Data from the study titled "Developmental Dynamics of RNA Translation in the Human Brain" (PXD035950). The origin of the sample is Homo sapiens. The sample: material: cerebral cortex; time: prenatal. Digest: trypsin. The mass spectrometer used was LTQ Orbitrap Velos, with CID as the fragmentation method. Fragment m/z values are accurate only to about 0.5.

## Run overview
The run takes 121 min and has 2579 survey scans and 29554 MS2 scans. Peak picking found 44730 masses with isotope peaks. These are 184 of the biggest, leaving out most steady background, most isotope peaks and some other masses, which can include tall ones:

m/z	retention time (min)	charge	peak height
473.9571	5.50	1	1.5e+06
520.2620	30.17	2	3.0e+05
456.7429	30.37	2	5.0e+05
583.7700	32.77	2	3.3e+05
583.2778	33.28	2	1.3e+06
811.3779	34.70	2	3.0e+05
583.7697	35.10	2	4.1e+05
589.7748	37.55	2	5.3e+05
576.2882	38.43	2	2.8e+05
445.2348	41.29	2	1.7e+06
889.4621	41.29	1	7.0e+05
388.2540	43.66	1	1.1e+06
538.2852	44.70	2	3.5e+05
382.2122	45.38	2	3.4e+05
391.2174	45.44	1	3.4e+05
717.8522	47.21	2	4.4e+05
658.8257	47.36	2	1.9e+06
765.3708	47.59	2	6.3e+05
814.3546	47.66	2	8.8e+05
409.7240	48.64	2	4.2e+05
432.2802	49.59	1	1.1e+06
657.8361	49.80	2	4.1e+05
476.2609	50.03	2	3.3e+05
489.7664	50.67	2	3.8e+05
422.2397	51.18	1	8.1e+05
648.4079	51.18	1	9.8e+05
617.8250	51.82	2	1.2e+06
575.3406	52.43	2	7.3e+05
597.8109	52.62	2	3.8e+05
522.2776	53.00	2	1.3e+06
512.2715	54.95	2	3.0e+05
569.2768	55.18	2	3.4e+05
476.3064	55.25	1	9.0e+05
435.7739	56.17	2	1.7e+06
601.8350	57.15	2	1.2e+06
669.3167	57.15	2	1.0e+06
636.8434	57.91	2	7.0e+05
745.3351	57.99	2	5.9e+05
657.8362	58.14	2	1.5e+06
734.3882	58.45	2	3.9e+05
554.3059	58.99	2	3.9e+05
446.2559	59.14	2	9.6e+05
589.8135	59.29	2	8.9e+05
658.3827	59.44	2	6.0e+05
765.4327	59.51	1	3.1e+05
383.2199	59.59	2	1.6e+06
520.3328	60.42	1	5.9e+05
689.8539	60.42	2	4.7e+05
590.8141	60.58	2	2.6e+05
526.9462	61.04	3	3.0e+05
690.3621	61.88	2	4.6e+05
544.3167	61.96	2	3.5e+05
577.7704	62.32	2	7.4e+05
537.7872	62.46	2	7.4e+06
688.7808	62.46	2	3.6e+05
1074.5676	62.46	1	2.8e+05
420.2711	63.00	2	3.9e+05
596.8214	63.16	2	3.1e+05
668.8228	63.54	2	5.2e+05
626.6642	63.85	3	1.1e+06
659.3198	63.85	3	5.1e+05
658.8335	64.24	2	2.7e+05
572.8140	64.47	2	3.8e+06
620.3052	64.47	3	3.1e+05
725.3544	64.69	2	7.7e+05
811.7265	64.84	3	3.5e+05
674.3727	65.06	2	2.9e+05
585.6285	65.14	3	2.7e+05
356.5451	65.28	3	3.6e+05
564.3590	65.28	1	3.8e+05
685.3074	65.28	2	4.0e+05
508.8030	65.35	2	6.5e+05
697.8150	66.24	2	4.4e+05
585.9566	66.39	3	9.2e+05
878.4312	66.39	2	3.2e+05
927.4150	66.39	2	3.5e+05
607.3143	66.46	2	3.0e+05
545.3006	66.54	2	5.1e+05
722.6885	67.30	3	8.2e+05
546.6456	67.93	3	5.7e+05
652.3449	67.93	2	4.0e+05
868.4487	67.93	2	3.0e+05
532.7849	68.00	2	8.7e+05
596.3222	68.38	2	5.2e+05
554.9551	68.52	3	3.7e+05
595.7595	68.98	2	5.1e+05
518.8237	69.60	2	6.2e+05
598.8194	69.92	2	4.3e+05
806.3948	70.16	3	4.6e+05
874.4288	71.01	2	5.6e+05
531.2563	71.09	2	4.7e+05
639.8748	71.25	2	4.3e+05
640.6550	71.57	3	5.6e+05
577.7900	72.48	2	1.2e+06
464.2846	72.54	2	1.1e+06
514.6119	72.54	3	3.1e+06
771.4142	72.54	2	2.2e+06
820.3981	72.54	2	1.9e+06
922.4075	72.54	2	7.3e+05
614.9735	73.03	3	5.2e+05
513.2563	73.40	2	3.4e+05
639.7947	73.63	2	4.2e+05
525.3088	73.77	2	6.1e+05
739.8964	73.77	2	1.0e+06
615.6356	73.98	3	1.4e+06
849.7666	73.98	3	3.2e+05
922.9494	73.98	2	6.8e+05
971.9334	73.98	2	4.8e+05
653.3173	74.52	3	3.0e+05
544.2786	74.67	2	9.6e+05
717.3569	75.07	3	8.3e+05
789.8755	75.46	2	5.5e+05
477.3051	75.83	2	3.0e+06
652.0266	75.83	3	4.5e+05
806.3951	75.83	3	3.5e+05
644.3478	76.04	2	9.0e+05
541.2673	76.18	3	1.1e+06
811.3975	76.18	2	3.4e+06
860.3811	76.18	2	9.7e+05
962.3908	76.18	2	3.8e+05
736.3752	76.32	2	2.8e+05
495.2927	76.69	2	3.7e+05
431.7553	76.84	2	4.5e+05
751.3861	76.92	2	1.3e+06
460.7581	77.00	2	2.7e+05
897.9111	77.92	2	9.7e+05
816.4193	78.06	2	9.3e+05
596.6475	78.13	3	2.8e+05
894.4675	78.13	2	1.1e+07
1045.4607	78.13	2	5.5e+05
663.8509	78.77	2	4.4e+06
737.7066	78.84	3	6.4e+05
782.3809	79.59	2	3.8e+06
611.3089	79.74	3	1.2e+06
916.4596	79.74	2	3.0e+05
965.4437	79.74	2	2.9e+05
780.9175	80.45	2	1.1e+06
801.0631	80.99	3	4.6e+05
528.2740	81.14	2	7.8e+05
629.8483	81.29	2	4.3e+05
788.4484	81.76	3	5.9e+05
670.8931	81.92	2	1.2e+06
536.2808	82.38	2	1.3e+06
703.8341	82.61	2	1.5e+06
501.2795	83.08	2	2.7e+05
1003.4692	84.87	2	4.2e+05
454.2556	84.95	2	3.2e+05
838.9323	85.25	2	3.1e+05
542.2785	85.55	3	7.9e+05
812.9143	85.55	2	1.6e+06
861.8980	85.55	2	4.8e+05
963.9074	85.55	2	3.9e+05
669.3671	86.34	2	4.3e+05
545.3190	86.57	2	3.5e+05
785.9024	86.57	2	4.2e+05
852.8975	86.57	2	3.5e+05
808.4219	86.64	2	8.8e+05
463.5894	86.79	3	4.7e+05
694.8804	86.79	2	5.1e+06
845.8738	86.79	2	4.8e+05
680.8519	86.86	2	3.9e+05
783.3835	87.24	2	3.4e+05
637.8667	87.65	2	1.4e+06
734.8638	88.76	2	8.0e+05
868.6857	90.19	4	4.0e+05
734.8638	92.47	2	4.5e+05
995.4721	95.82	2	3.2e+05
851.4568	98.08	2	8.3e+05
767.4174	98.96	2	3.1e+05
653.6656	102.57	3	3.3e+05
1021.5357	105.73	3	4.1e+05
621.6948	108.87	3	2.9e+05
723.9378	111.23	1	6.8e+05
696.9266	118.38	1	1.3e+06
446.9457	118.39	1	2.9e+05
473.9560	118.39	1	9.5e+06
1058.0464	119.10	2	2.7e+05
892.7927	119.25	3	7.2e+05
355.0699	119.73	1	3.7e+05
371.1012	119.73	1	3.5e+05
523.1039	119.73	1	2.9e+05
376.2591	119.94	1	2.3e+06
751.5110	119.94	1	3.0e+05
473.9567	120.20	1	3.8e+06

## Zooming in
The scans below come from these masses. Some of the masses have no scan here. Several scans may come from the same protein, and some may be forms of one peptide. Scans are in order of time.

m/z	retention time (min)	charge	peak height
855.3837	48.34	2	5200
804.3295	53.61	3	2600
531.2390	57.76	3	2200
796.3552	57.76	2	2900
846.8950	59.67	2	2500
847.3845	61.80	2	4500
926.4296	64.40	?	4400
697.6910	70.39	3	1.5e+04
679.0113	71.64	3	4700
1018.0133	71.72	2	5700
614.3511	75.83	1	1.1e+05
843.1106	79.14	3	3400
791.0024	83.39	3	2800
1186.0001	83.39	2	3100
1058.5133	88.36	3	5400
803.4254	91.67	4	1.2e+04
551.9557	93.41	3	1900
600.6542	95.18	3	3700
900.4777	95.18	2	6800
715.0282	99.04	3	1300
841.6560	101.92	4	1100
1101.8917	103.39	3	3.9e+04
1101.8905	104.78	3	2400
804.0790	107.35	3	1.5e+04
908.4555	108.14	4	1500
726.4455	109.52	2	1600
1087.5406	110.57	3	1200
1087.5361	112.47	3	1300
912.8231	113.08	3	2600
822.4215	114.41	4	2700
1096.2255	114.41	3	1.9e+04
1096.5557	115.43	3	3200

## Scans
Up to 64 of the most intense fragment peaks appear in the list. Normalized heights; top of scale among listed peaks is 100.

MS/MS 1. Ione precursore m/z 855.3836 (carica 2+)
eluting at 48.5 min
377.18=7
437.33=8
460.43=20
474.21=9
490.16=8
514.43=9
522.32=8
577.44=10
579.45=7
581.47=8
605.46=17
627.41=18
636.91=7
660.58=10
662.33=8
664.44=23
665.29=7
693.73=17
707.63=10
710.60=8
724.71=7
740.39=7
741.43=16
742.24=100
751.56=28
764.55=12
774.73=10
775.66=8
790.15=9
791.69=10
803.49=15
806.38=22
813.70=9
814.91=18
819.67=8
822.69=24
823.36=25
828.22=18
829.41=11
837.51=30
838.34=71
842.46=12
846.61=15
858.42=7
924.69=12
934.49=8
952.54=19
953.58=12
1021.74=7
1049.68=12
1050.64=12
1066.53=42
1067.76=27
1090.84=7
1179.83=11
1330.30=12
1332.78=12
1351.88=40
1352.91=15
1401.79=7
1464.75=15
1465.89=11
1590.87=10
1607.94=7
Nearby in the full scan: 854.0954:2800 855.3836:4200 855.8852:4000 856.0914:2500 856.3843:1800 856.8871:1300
Likeliest peptide: INMN[Deamidated]GINNSSGM[Oxidation]VDAR
Conf.: moderate
Alternatives: IN[Deamidated]MNGINNSSGM[Oxidation]VDAR, very weak
Positional isomers that this scan does not fully resolve.
Source protein: Ubiquitin-conjugating enzyme E2 variant 2 (UBE2V2, Q15819)
Fragment ions (best match):
  460.43 y4
  474.21 b4
  514.43 b5-NH3
  627.41 b6-NH3
  664.44 y6
  665.29 y6 M+1
  740.39 b7-H2O
  741.43 b7-NH3
  742.24 y14++
  751.56 y7
  838.34 y8
  846.61 precursor-H2O++
  934.49 y9-H2O
  952.54 y9
  953.58 y9 M+1
  1066.53 y10
  1179.83 y11
  1332.78 b13-NH3
  1351.88 y13
  1352.91 y13 M+1
  1464.75 b14
  1465.89 b14 M+1

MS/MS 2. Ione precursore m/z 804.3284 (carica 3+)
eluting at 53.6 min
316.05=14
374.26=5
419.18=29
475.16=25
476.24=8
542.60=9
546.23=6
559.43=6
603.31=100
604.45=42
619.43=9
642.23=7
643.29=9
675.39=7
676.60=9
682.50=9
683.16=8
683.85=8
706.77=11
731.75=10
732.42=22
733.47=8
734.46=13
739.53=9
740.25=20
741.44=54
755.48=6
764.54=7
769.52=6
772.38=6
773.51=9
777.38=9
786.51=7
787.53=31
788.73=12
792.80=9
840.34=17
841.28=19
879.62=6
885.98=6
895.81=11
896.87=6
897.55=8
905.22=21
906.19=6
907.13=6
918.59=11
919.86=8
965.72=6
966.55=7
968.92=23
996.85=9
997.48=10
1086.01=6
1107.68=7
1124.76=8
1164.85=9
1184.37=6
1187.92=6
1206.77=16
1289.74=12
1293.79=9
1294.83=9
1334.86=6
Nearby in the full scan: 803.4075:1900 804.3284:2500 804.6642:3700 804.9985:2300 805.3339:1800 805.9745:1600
Likeliest peptide: HSSYPAGTEDDEGM[Oxidation]GEEPSPFR
Conf.: strong
Alternatives: none
Source protein: Bcl2-associated agonist of cell death (BAD, Q92934)
Fragment ions:
  419.18 y3
  475.16 b4
  476.24 b4 M+1
  603.31 y5
  604.45 y5 M+1
  643.29 b6
  683.85 y12++
  732.42 y6
  733.47 y6 M+1
  741.44 y13++
  840.34 b16++
  895.81 b17-H2O++
  905.22 b17++
  968.92 y18++
  996.85 b19++

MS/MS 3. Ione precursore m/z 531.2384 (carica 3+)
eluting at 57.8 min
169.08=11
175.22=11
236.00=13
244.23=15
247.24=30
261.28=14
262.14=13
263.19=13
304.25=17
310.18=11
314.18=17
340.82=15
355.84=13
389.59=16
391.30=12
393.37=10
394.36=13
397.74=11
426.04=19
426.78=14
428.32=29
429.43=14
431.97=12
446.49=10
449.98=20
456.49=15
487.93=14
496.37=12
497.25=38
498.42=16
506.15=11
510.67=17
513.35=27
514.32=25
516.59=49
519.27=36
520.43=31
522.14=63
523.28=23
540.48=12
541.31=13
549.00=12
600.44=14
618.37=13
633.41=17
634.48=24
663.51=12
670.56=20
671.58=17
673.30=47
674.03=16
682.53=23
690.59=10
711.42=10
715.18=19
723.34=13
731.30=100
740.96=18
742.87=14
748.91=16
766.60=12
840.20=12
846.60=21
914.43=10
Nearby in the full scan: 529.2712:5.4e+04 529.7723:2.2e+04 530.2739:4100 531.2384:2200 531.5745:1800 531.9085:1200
Likeliest peptide: KHAVGDDAQFEM[Oxidation]DI
Conf.: very strong
Alternatives: none
Source protein: Eukaryotic translation initiation factor 4E-binding protein 2 (EIF4EBP2, Q13542)
Fragment ions:
  247.24 y2
  394.36 y3
  397.74 b8++
  673.30 b12++
  723.34 b7
  731.30 b13++

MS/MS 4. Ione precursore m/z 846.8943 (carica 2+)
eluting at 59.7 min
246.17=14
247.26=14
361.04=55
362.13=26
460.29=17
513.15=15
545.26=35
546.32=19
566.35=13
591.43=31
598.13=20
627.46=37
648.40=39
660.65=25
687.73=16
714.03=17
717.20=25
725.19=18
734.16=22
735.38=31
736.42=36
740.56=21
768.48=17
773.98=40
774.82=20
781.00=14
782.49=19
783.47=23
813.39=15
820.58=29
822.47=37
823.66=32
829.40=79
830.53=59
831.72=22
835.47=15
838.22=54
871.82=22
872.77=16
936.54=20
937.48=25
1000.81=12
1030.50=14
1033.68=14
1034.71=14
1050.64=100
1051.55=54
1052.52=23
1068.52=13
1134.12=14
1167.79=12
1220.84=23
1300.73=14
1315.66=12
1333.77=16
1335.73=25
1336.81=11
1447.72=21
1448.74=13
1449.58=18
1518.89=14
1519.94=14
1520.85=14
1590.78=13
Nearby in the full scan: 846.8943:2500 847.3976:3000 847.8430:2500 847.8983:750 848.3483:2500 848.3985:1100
Likeliest peptide: INMNGINNSSGMVDAR
Conf.: very strong
Alternatives: none
Source protein: Ubiquitin-conjugating enzyme E2 variant 2 (UBE2V2, Q15819)
Fragment ions:
  246.17 y2
  460.29 y4
  591.43 y5
  648.40 y6
  735.38 y7
  740.56 b7-NH3
  822.47 y8
  838.22 precursor-H2O++
  936.54 y9
  1050.64 y10
  1051.55 y10 M+1
  1315.66 b13-NH3
  1447.72 b14
  1518.89 b15
  1519.94 b15 M+1

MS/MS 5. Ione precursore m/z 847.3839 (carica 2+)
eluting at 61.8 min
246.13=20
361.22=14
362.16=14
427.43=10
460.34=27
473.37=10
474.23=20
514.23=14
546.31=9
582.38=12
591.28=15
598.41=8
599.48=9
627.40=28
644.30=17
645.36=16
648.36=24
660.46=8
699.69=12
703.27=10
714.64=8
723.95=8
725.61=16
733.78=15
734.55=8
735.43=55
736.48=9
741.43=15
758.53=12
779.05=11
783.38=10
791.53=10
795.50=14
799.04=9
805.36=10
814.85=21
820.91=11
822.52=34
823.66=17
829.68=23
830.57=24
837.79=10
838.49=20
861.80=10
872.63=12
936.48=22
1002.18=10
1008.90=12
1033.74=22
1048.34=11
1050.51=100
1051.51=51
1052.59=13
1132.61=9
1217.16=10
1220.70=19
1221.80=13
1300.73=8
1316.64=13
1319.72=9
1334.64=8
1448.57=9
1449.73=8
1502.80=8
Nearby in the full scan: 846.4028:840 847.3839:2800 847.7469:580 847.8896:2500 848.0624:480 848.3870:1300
Against scan 4, this peptide measures about 0.98 Da heavier. Recurring here: that scan's y2, y4, y5, y6, y7, y8, y9 and y10.
Likeliest peptide: INMN[Deamidated]GINNSSGMVDAR
Conf.: moderate
Alternatives: IN[Deamidated]MNGINNSSGMVDAR, very weak
Positional isomers that this scan does not fully resolve.
Source protein: Ubiquitin-conjugating enzyme E2 variant 2 (UBE2V2, Q15819)
Fragment ions (best match):
  246.13 y2
  361.22 y3
  460.34 y4
  474.23 b4
  514.23 b5-NH3
  582.38 y11++
  591.28 y5
  627.40 b6-NH3
  644.30 b6
  648.36 y6
  735.43 y7
  736.48 y7 M+1
  741.43 b7-NH3
  758.53 b7
  805.36 y8-NH3
  822.52 y8
  823.66 y8 M+1
  838.49 precursor-H2O++
  936.48 y9
  1050.51 y10
  1051.51 y10 M+1
  1220.70 y12
  1221.80 y12 M+1
  1316.64 b13-NH3
  1448.57 b14

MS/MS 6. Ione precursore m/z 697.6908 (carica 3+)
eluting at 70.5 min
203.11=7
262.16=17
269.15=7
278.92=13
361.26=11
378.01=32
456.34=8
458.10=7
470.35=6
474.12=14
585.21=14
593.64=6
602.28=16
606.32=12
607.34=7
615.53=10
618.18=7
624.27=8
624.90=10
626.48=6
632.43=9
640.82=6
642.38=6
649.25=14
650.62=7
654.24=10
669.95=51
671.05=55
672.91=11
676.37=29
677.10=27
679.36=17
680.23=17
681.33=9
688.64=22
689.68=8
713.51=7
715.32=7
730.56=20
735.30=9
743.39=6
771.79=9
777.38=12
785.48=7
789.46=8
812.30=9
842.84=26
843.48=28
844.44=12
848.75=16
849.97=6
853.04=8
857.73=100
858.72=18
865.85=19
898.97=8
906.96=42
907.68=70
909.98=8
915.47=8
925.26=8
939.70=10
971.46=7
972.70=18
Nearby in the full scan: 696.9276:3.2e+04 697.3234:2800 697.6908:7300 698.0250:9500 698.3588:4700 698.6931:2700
Likeliest peptide: M[Oxidation]MVGNNLKDTQLQQIVDK
Conf.: weak
Alternatives: MM[Oxidation]VGNNLKDTQLQQIVDK, weak
Positional isomers that this scan does not fully resolve.
Source protein: Calcineurin subunit B type 1 (PPP3R1, P63098)
Fragment ions (best match):
  262.16 y2
  278.92 b2
  361.26 y3
  378.01 b3
  456.34 y4-H2O
  474.12 y4
  585.21 y5-NH3 or y10-H2O++
  602.28 y5
  624.90 b11++
  730.56 y6
  771.79 y13++
  843.48 y7
  844.44 y7 M+1
  857.73 y15++
  865.85 b15++
  906.96 y16++
  915.47 b16++
  971.46 y8
  972.70 y17++

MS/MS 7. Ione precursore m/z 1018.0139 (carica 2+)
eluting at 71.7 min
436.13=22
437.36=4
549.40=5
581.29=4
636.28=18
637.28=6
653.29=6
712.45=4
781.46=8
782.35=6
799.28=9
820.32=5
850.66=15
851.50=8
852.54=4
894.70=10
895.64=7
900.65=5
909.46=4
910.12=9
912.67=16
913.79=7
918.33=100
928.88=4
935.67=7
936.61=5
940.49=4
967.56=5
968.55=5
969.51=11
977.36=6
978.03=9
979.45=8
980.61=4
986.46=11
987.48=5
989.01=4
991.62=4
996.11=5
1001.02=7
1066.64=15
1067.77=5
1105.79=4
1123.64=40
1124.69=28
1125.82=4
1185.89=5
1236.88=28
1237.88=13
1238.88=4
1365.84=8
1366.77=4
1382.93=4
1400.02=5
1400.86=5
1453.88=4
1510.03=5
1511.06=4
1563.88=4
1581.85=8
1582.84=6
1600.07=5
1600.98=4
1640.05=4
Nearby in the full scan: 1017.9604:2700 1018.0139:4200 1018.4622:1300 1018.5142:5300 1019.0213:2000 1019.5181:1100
Likeliest peptide: VTPVEGSEIGSETLSISSSR
Conf.: very strong
Alternatives: none
Source protein: Phospholipid phosphatase-related protein type 4 (PLPPR4, Q7Z2D5)
Fragment ions:
  436.13 y4
  549.40 y5
  636.28 y6
  637.28 y6 M+1
  781.46 b8-H2O
  799.28 b8
  850.66 y8
  851.50 y8 M+1
  894.70 b9-H2O
  895.64 b9-H2O M+1
  912.67 b9
  913.79 b9 M+1
  918.33 y18++
  968.55 y19++
  969.51 b10
  979.45 y9
  980.61 y9 M+1
  1066.64 y10
  1067.77 y10 M+1
  1123.64 y11
  1124.69 y11 M+1
  1236.88 y12
  1237.88 y12 M+1
  1365.84 y13
  1366.77 y13 M+1
  1581.85 b16-H2O
  1582.84 b16-H2O M+1
  1600.07 b16
  1600.98 b16 M+1

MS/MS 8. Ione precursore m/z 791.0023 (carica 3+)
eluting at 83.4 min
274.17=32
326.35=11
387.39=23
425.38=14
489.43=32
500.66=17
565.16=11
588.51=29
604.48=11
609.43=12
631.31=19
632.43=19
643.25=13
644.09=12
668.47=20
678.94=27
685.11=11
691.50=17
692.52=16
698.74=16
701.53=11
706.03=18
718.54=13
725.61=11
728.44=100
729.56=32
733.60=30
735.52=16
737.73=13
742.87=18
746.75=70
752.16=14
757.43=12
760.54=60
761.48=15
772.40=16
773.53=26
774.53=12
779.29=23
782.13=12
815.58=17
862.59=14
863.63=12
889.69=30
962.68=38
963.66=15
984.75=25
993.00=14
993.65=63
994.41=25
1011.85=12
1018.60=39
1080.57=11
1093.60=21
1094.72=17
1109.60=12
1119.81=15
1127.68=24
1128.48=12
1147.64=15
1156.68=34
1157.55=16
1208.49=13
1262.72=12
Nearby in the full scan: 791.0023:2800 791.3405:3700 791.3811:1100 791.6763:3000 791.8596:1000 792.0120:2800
Likeliest peptide: [Gln->pyro-Glu]-QPDKEFSFM[Oxidation]DEEEEDEIRV
Conf.: very strong
Alternatives: none
Source protein: Cdc42 effector protein 4 (CDC42EP4, Q9H3Q1)
Fragment ions:
  274.17 y2
  387.39 y3
  631.31 y5
  668.47 b11-H2O++
  728.44 b6
  729.56 b6 M+1
  760.54 y6
  761.48 y6 M+1
  779.29 y12++
  815.58 b7
  889.69 y7
  962.68 b8
  963.66 b8 M+1
  993.00 b16++
  1018.60 y8
  1109.60 b9
  1127.68 b18++
  1147.64 y9
  1262.72 y10

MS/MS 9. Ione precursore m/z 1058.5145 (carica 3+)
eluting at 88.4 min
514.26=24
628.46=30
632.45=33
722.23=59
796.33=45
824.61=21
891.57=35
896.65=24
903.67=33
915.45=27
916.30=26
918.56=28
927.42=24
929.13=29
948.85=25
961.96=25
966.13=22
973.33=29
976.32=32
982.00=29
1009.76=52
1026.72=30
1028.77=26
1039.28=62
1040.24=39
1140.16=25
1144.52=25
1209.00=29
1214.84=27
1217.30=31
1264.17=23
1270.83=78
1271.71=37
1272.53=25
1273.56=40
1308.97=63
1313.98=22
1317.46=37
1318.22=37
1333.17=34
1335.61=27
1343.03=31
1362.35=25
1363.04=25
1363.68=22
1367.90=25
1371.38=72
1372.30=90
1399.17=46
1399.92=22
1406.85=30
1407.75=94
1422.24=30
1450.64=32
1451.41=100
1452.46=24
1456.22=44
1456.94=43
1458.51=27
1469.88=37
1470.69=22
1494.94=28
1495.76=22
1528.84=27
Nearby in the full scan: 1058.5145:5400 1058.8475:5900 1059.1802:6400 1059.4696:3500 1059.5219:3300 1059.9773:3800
Likeliest peptide: WSGPLSLQEVDEQPQHPLHVTYAGAAVDE
Conf.: very strong
Alternatives: none
Source protein: Phosphatidylethanolamine-binding protein 1 (PEBP1, P30086)
Fragment ions:
  628.46 b6
  632.45 y7
  948.85 y26+++
  1009.76 b28+++
  1039.28 y19++
  1217.30 y22++
  1273.56 y23++
  1317.46 y24++
  1335.61 b24++
  1362.35 b25-H2O++
  1371.38 b25++
  1406.85 b26++
  1422.24 y26++
  1450.64 y27++
  1456.22 b27++
  1469.88 b13
  1470.69 b13 M+1

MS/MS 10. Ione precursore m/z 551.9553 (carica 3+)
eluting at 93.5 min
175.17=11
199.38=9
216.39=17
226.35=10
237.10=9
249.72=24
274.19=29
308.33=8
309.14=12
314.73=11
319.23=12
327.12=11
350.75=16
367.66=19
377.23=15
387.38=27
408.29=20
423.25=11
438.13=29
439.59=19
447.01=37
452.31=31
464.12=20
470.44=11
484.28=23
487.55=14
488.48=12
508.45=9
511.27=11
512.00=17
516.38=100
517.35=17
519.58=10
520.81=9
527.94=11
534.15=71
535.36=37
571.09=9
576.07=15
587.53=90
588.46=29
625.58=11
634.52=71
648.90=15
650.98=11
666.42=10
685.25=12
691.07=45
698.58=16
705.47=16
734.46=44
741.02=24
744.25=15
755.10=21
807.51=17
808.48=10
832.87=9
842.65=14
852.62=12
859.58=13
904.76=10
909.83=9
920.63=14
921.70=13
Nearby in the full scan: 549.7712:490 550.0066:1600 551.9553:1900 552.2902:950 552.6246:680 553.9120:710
Likeliest peptide: SKTM[Oxidation]VDELFAEIVR
Conf.: very strong
Alternatives: none
Source protein: Ras-related protein Rap-2a (RAP2A, P10114)
Fragment ions:
  175.17 y1
  274.19 y2
  387.38 y3
  516.38 y4
  517.35 y4 M+1
  534.15 b9++
  587.53 y5
  588.46 y5 M+1
  634.52 b11++
  691.07 b12++
  734.46 y6
  807.51 b7
  808.48 b7 M+1
  920.63 b8

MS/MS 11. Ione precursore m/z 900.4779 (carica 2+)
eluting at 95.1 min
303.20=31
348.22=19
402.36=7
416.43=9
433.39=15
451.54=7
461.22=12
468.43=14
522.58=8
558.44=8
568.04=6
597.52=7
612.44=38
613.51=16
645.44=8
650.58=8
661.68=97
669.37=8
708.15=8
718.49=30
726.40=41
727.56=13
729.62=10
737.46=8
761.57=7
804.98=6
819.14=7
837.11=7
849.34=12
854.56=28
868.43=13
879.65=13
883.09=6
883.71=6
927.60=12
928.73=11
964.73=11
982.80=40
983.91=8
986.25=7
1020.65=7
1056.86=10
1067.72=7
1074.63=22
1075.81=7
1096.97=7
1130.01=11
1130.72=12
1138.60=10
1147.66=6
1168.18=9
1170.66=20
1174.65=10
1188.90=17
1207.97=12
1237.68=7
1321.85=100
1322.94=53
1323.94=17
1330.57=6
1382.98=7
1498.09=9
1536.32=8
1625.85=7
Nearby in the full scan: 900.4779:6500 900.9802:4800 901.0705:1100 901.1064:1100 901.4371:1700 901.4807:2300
Likeliest peptide: FMSLPELQQNPLVQR
Conf.: very strong
Alternatives: none
Source protein: Calcineurin subunit B type 1 (PPP3R1, P63098)
Fragment ions:
  303.20 y2
  348.22 b3-H2O
  402.36 y3
  461.22 b4-H2O
  558.44 b5-H2O
  612.44 y5
  613.51 y5 M+1
  661.68 y11++
  726.40 y6
  727.56 y6 M+1
  761.57 y13++
  854.56 y7
  982.80 y8
  983.91 y8 M+1
  1074.63 b9
  1075.81 b9 M+1
  1170.66 b10-H2O
  1188.90 b10
  1321.85 y11
  1322.94 y11 M+1
  1498.09 b13
  1625.85 b14

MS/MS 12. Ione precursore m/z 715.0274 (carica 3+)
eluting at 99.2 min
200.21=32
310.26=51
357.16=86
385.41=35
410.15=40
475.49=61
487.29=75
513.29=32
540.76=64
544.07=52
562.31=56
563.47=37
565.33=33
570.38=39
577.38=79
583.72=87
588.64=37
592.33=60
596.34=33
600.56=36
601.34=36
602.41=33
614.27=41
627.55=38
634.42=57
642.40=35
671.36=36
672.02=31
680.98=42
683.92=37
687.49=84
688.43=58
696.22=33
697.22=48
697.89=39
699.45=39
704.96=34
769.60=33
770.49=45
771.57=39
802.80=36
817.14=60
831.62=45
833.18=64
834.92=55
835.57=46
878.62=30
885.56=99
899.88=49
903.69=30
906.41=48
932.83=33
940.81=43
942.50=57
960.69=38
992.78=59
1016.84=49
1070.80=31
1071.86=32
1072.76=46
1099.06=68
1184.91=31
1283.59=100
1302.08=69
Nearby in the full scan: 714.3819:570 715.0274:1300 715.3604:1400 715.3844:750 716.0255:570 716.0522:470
Likeliest peptide: GEGLQEGVDWLQDQIQTVK
Conf.: very strong
Alternatives: none
Source protein: ADP-ribosylation factor-like protein 6 (ARL6, Q9H0F7)
Fragment ions:
  357.16 b4
  475.49 y4
  588.64 y5
  614.27 b6
  671.36 b7
  687.49 y11++
  770.49 b8
  831.62 y7
  834.92 b15++
  885.56 b9
  1072.76 y9

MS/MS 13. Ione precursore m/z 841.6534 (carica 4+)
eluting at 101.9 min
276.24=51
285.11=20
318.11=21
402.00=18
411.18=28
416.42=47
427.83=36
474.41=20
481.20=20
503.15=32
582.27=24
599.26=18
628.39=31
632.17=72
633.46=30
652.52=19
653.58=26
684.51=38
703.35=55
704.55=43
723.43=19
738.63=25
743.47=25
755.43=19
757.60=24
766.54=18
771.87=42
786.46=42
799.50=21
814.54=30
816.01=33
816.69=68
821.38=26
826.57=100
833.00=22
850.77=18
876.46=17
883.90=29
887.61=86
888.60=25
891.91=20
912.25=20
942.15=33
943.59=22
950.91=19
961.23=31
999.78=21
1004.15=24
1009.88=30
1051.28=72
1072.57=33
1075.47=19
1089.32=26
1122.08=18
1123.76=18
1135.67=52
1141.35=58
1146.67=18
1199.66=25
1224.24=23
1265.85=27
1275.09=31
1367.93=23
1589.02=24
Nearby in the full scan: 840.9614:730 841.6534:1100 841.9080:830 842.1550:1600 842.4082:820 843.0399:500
Likeliest peptide: DDDWGNIKIKNGMTLLM[Oxidation]MGSADALPEEPSAK
Conf.: very weak
Alternatives: DDDWGNIKIKNGMTLLMM[Oxidation]GSADALPEEPSAK, very weak; DDDWGNIKIKNGM[Oxidation]TLLMMGSADALPEEPSAK, very weak
Positional isomers that this scan does not fully resolve.
Source protein: Ubiquitin carboxyl-terminal hydrolase 14 (USP14, P54578), if the peptide is right
Fragment ions (best match):
  318.11 a3
  703.35 b6
  757.60 y7
  766.54 y15-H2O++
  799.50 b7-NH3
  1075.47 b19++
  1265.85 y24-H2O++
  1275.09 y24++
  1589.02 b14

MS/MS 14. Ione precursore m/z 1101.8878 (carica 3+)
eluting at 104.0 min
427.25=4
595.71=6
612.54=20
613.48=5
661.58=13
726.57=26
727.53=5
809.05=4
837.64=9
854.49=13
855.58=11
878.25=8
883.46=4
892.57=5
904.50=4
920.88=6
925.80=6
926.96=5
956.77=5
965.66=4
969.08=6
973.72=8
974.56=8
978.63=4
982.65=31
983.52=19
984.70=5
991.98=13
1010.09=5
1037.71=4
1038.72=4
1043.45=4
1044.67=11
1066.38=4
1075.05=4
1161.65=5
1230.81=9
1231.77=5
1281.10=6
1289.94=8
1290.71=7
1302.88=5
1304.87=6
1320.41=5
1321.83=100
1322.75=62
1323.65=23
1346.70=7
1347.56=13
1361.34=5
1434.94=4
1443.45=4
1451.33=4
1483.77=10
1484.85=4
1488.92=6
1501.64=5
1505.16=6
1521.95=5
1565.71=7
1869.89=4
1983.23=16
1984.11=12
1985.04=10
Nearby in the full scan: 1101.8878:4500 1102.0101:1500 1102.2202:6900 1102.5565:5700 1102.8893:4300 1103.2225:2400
Against scan 11, this peptide measures about 1503.70 Da heavier. The peaks in common include scan 11's y5, y6, y7, y8, y11 and y11++.
Likeliest peptide: KLDLDN[Deamidated]SGSLSVEEFM[Oxidation]SLPELQQNPLVQR
Conf.: moderate
Alternatives: none
Source protein: Calcineurin subunit B type 1 (PPP3R1, P63098), if the peptide is right
Fragment ions:
  612.54 y5
  613.48 y5 M+1
  661.58 y11++
  726.57 y6
  727.53 y6 M+1
  837.64 y7-NH3
  854.49 y7
  965.66 y8-NH3
  982.65 y8
  983.52 y8 M+1
  991.98 b18++
  1037.71 y17++
  1044.67 b10
  1161.65 b21++
  1230.81 b12 or y21++
  1289.94 b23++
  1302.88 y23++
  1304.87 y11-NH3
  1321.83 y11
  1322.75 y11 M+1
  1346.70 b24++
  1434.94 y12
  1488.92 b14
  1501.64 b27++
  1521.95 y13
  1869.89 b17
  1983.23 b18
  1984.11 b18 M+1

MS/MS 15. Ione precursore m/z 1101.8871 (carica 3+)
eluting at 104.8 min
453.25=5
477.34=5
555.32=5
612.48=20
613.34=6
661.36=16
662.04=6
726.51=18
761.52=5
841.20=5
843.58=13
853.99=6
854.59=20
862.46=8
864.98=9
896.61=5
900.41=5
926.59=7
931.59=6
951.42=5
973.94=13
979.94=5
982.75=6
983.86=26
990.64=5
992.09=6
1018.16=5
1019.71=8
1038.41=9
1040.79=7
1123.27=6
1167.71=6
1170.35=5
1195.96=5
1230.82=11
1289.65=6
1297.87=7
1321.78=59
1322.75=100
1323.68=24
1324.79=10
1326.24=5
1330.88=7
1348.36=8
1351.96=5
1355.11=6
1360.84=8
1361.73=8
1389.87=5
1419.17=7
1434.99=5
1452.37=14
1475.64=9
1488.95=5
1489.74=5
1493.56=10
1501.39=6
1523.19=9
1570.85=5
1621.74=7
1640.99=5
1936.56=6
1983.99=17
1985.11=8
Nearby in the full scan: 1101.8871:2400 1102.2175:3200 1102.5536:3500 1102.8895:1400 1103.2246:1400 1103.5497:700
Compared with scan 11, the neutral mass is about 1503.70 Da heavier. Recurring here: scan 11's y5, y6, y7, y8, y11, y11++ and y13++.
Likeliest peptide: KLDLDN[Deamidated]SGSLSVEEFM[Oxidation]SLPELQQNPLVQR
Conf.: strong
Alternatives: none
Source protein: Calcineurin subunit B type 1 (PPP3R1, P63098)
Fragment ions:
  612.48 y5
  613.34 y5 M+1
  661.36 y11++
  726.51 y6
  761.52 y13++
  854.59 y7
  926.59 b17-H2O++
  931.59 b9
  982.75 y8
  992.09 b18++
  1040.79 b19++
  1230.82 y21++ or b12
  1289.65 b23++
  1321.78 y11
  1434.99 y12
  1501.39 b27++
  1523.19 y27-H2O++ or y27-NH3++

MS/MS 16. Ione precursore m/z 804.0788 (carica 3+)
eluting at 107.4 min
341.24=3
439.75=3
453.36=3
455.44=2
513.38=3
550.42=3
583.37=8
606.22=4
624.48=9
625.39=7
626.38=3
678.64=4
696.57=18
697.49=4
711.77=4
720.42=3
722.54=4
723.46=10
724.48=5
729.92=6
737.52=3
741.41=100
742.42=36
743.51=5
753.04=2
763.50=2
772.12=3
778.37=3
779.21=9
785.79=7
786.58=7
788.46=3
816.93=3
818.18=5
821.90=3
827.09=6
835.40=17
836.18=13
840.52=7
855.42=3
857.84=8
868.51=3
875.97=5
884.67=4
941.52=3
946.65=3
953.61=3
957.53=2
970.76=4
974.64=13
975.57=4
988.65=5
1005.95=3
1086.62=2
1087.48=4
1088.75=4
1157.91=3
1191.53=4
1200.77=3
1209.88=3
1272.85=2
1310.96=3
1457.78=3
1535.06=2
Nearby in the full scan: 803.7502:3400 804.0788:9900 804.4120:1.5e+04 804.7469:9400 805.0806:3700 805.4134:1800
Likeliest peptide: LDQILLN[Deamidated]GNNITM[Oxidation]LVPGGEGPEV
Conf.: moderate
Alternatives: LDQILLNGNN[Deamidated]ITM[Oxidation]LVPGGEGPEV, very weak
Positional isomers that this scan does not fully resolve.
Source protein: U6 snRNA-associated Sm-like protein LSm5 (LSM5, Q9Y4Y9)
Fragment ions (best match):
  453.36 b4-NH3
  583.37 b5
  696.57 b6
  697.49 b6 M+1
  723.46 y8-H2O
  724.48 y8-H2O M+1
  741.41 y8
  742.42 y8 M+1
  835.40 b15++
  840.52 y9
  868.51 b8
  953.61 y10
  1209.88 b11
  1310.96 b12
  1457.78 b13

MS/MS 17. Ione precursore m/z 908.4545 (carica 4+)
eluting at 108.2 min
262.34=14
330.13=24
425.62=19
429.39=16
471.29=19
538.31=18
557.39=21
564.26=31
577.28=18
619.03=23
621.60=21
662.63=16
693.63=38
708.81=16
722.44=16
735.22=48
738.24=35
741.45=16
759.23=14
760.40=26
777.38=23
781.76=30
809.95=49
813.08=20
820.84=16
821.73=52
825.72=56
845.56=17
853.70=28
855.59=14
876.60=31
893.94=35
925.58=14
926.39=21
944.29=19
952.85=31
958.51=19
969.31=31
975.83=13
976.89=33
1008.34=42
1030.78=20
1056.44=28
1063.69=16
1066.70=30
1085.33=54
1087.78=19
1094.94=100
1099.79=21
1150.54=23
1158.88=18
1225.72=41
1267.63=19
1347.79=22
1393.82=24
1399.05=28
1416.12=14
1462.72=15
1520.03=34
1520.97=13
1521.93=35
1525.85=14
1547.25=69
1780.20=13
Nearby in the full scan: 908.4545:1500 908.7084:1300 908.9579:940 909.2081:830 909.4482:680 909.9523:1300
Likeliest peptide: AQDEIPALSVSRPQTGLSFLGPEPEDLEDLYSR as its M+1 isotope
Conf.: moderate
Alternatives: AQDEIPALSVSRPQ[Deamidated]TGLSFLGPEPEDLEDLYSR, very weak
Either deamidation, or the instrument picked a heavier isotope.
Source protein: 26S proteasome regulatory subunit 6B (PSMC4, P43686)
Fragment ions (best match):
  262.34 y2
  538.31 y4
  557.39 b5
  619.03 y10++
  760.40 y13++
  825.72 b16++
  926.39 b18++
  969.31 y26+++
  1056.44 b20++
  1267.63 b12
  1347.79 b13-NH3 or y11-H2O
  1462.72 y12
  1520.03 y13
  1520.97 y13 M+1
  1547.25 b29++
  1780.20 y32++

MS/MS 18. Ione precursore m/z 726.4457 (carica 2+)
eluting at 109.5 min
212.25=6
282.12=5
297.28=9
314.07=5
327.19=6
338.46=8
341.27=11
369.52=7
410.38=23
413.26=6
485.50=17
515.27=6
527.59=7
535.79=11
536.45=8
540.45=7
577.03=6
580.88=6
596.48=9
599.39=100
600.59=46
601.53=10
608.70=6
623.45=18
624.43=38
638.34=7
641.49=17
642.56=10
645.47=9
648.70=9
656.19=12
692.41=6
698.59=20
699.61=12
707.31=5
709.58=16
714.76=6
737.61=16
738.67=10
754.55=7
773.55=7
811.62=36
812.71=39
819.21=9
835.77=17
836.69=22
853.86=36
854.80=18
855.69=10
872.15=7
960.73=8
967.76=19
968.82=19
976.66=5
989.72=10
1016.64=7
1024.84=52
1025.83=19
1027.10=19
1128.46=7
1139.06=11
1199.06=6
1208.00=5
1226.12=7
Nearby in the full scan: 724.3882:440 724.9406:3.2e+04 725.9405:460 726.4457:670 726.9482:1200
Likeliest peptide: NISIGGVLVPLELK
Conf.: strong
Alternatives: none
Source protein: CB1 cannabinoid receptor-interacting protein 1 (CNRIP1, Q96F85)
Fragment ions:
  297.28 b3-H2O
  410.38 b4-H2O
  485.50 b5 or y4-NH3
  599.39 y5
  623.45 b7-H2O
  624.43 b7-NH3
  641.49 b7
  698.59 y6
  737.61 b8-NH3
  754.55 b8
  811.62 y7
  835.77 b9-H2O
  836.69 b9-NH3
  853.86 b9
  854.80 b9 M+1
  967.76 y9
  1024.84 y10
  1025.83 y10 M+1
  1208.00 y12-NH3

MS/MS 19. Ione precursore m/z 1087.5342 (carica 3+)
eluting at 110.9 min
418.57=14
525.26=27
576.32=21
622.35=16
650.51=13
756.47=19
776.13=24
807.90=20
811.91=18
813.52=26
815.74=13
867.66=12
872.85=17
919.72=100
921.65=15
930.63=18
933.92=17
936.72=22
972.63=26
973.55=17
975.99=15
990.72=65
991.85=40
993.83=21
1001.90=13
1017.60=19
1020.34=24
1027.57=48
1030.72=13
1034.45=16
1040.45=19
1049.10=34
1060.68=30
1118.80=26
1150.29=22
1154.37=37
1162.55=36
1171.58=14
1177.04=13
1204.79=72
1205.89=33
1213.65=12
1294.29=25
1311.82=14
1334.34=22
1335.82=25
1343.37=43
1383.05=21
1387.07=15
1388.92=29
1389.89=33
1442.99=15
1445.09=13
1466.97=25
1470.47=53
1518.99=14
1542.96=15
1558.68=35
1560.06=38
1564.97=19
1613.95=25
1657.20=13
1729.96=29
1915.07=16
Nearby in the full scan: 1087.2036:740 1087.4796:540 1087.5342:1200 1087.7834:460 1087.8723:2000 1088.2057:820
Likeliest peptide: HLSN[Deamidated]VSSTGSIDM[Oxidation]VDSPQLATLADEVSASLAK
Conf.: moderate
Alternatives: none
Source protein: Microtubule-associated protein tau (MAPT, P10636), if the peptide is right
Fragment ions:
  418.57 y4
  576.32 y6
  622.35 b6-NH3
  807.90 y16++
  815.74 b16-H2O++
  867.66 b9-NH3
  872.85 b17++
  919.72 y9
  972.63 y10-H2O
  973.55 y10-H2O M+1
  990.72 y10
  991.85 y10 M+1
  993.83 b19++
  1020.34 b20-H2O++
  1171.58 b23++ or a12
  1204.79 y12
  1205.89 y12 M+1
  1311.82 y26++
  1334.34 b26-H2O++
  1343.37 b26++
  1387.07 b27++
  1388.92 y14
  1613.95 y16
  1915.07 y19

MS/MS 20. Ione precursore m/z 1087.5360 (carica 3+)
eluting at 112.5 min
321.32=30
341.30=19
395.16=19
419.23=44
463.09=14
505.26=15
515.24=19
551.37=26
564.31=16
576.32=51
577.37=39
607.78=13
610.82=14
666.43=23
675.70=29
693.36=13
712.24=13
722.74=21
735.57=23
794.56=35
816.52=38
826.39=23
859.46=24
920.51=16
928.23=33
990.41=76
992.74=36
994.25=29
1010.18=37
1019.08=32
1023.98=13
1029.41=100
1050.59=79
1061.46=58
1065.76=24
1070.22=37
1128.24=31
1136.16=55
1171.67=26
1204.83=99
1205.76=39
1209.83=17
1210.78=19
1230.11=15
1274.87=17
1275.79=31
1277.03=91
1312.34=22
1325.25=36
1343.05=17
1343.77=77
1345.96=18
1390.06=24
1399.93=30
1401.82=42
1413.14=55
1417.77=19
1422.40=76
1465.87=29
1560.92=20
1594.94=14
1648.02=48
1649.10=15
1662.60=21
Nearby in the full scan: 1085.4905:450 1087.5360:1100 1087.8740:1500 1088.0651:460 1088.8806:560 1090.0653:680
Likeliest peptide: HLSNVSSTGSIDM[Oxidation]VDSPQ[Deamidated]LATLADEVSASLAK
Conf.: weak
Alternatives: HLSN[Deamidated]VSSTGSIDM[Oxidation]VDSPQLATLADEVSASLAK, very weak
Positional isomers that this scan does not fully resolve.
Source protein: Microtubule-associated protein tau (MAPT, P10636), if the peptide is right
Fragment ions (best match):
  551.37 b5
  576.32 y6
  722.74 b14++
  826.39 b8
  990.41 y10
  1029.41 b20++
  1136.16 b22++
  1171.67 b23++
  1204.83 y12
  1205.76 y12 M+1
  1275.79 y13
  1312.34 y26++
  1343.05 b26++
  1422.40 b28++
  1465.87 b29++

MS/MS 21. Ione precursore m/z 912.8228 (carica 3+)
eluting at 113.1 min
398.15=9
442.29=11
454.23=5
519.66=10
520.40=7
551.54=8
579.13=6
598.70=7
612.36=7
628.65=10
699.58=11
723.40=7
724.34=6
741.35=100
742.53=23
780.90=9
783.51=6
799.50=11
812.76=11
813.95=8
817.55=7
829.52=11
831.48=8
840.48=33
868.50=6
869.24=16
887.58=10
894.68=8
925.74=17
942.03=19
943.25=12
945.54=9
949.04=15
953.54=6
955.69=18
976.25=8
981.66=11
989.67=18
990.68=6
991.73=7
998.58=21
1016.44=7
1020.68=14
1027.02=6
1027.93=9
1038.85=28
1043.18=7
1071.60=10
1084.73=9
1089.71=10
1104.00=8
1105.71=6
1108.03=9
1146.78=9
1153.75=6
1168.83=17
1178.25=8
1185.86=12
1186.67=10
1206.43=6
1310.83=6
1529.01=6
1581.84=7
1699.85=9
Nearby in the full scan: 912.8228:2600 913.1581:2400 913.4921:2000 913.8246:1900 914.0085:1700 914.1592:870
Likeliest peptide: ITKLDQILLN[Deamidated]GNNITMLVPGGEGPEV
Conf.: moderate
Alternatives: none
Source protein: U6 snRNA-associated Sm-like protein LSm5 (LSM5, Q9Y4Y9), if the peptide is right
Fragment ions:
  699.58 b6
  723.40 y8-H2O
  741.35 y8
  742.53 y8 M+1
  783.51 y16-H2O++
  812.76 b7
  840.48 y9
  925.74 b8
  949.04 b17++
  953.54 y10
  989.67 b18-H2O++
  998.58 b18++
  1020.68 b9-H2O
  1038.85 b9
  1084.73 y11
  1153.75 b10
  1168.83 b22++
  1185.86 y12
  1186.67 y12 M+1

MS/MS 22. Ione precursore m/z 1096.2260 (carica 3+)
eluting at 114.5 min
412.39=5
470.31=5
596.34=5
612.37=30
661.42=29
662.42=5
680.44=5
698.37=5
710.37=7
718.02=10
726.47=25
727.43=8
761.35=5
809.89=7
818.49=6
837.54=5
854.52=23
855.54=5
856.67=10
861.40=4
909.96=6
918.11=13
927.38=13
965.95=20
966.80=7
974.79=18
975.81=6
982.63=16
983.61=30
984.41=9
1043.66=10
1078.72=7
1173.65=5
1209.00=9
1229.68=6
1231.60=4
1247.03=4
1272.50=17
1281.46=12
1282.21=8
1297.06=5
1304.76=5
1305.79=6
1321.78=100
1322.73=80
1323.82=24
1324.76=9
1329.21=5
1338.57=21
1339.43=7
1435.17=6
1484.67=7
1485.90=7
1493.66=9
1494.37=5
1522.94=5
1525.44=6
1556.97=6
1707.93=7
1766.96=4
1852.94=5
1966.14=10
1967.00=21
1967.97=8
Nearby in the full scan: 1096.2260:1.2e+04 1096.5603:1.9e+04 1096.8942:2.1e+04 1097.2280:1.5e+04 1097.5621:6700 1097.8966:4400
Compared with scan 11, the neutral mass is about 1486.71 Da heavier. The peaks in common include that scan's y5, y6, y7, y8, y11 and y11++.
Likeliest peptide: KLDLDNSGSLSVEEFMSLPELQQNPLVQR
Conf.: strong
Alternatives: none
Source protein: Calcineurin subunit B type 1 (PPP3R1, P63098)
Fragment ions:
  470.31 b4
  612.37 y5
  661.42 y11++
  718.02 y12++
  726.47 y6
  727.43 y6 M+1
  837.54 y7-NH3
  854.52 y7
  855.54 y7 M+1
  918.11 b17-H2O++
  927.38 b17++
  974.79 b18-H2O++
  982.63 y8
  983.61 b18++
  1043.66 b10
  1078.72 y9-NH3
  1229.68 b12
  1272.50 b23-H2O++ or b23-NH3++
  1281.46 b23++
  1304.76 y11-NH3
  1321.78 y11
  1322.73 y11 M+1
  1329.21 b24-H2O++
  1338.57 b24++
  1556.97 b28++
  1852.94 b17
  1966.14 b18

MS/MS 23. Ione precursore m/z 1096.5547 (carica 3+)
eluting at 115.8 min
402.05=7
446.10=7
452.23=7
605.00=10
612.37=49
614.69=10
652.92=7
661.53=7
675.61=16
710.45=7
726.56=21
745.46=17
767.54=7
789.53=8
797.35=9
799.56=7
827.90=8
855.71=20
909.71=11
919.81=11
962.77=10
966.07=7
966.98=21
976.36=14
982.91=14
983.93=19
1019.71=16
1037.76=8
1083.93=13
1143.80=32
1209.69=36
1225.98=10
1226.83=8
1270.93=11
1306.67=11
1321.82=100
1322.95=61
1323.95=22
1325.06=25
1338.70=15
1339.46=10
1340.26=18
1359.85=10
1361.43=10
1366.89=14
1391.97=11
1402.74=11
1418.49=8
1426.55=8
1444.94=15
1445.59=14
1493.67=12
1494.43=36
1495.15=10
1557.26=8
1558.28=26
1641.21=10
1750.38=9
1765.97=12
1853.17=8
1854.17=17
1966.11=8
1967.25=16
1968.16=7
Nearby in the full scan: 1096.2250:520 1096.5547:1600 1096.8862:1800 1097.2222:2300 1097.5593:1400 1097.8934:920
Likeliest peptide: KLDLDN[Deamidated]SGSLSVEEFMSLPELQQNPLVQR
Conf.: weak
Alternatives: KLDLDNSGSLSVEEFMSLPELQQ[Deamidated]NPLVQR, very weak; KLDLDNSGSLSVEEFMSLPELQQN[Deamidated]PLVQR, very weak
Positional isomers that this scan does not fully resolve.
Source protein: Calcineurin subunit B type 1 (PPP3R1, P63098)
Fragment ions (best match):
  612.37 y5
  661.53 y11++
  726.56 y6
  982.91 y8
  1321.82 y11
  1322.95 y11 M+1
  1338.70 b24++
  1359.85 b13
  1493.67 b27++
  1557.26 b28++
  1854.17 b17
  1967.25 b18
  1968.16 b18 M+1

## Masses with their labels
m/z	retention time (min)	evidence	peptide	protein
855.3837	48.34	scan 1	INMN[Deamidated]GINNSSGM[Oxidation]VDAR (site uncertain)	UBE2V2
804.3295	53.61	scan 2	HSSYPAGTEDDEGM[Oxidation]GEEPSPFR	BAD
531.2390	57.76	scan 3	KHAVGDDAQFEM[Oxidation]DI	EIF4EBP2
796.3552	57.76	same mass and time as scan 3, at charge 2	KHAVGDDAQFEM[Oxidation]DI	EIF4EBP2
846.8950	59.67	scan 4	INMNGINNSSGMVDAR	UBE2V2
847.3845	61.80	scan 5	INMN[Deamidated]GINNSSGMVDAR (site uncertain)	UBE2V2
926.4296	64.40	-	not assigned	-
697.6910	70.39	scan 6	M[Oxidation]MVGNNLKDTQLQQIVDK (site uncertain)	PPP3R1
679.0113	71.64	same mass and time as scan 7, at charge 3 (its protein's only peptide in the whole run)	VTPVEGSEIGSETLSISSSR	PLPPR4 (rests on one peptide)
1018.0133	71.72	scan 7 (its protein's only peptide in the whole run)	VTPVEGSEIGSETLSISSSR	PLPPR4 (rests on one peptide)
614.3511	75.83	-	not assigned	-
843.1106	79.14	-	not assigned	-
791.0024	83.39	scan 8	[Gln->pyro-Glu]-QPDKEFSFM[Oxidation]DEEEEDEIRV	CDC42EP4
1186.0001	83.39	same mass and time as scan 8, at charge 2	[Gln->pyro-Glu]-QPDKEFSFM[Oxidation]DEEEEDEIRV	CDC42EP4
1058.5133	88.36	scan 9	WSGPLSLQEVDEQPQHPLHVTYAGAAVDE	PEBP1
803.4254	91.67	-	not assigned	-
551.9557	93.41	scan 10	SKTM[Oxidation]VDELFAEIVR	RAP2A
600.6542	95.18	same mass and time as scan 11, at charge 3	FMSLPELQQNPLVQR	PPP3R1
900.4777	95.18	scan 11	FMSLPELQQNPLVQR	PPP3R1
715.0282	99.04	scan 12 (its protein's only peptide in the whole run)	GEGLQEGVDWLQDQIQTVK	ARL6 (rests on one peptide)
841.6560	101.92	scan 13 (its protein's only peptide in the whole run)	DDDWGNIKIKNGMTLLM[Oxidation]MGSADALPEEPSAK (only a guess)	USP14, if the peptide is right (rests on one peptide)
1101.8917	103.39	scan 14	KLDLDN[Deamidated]SGSLSVEEFM[Oxidation]SLPELQQNPLVQR (uncertain)	PPP3R1, if the peptide is right
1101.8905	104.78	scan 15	KLDLDN[Deamidated]SGSLSVEEFM[Oxidation]SLPELQQNPLVQR	PPP3R1
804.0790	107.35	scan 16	LDQILLN[Deamidated]GNNITM[Oxidation]LVPGGEGPEV (site uncertain)	LSM5
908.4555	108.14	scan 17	AQDEIPALSVSRPQTGLSFLGPEPEDLEDLYSR as its M+1 isotope (uncertain)	PSMC4
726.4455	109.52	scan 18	NISIGGVLVPLELK	CNRIP1
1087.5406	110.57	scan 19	HLSN[Deamidated]VSSTGSIDM[Oxidation]VDSPQLATLADEVSASLAK (uncertain)	MAPT, if the peptide is right
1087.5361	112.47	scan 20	HLSNVSSTGSIDM[Oxidation]VDSPQ[Deamidated]LATLADEVSASLAK (uncertain)	MAPT, if the peptide is right
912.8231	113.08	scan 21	ITKLDQILLN[Deamidated]GNNITMLVPGGEGPEV (uncertain)	LSM5, if the peptide is right
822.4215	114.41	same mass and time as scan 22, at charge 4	KLDLDNSGSLSVEEFMSLPELQQNPLVQR	PPP3R1
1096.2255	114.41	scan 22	KLDLDNSGSLSVEEFMSLPELQQNPLVQR	PPP3R1
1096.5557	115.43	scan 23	KLDLDN[Deamidated]SGSLSVEEFMSLPELQQNPLVQR (site uncertain)	PPP3R1

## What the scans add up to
- Scans 6, 11, 15, 22 and 23: 3 peptides of Calcineurin subunit B type 1 (PPP3R1, P63098). These scans cover residues 29-57 and 118-135 of its 170 residues. Scan 14 may belong here too.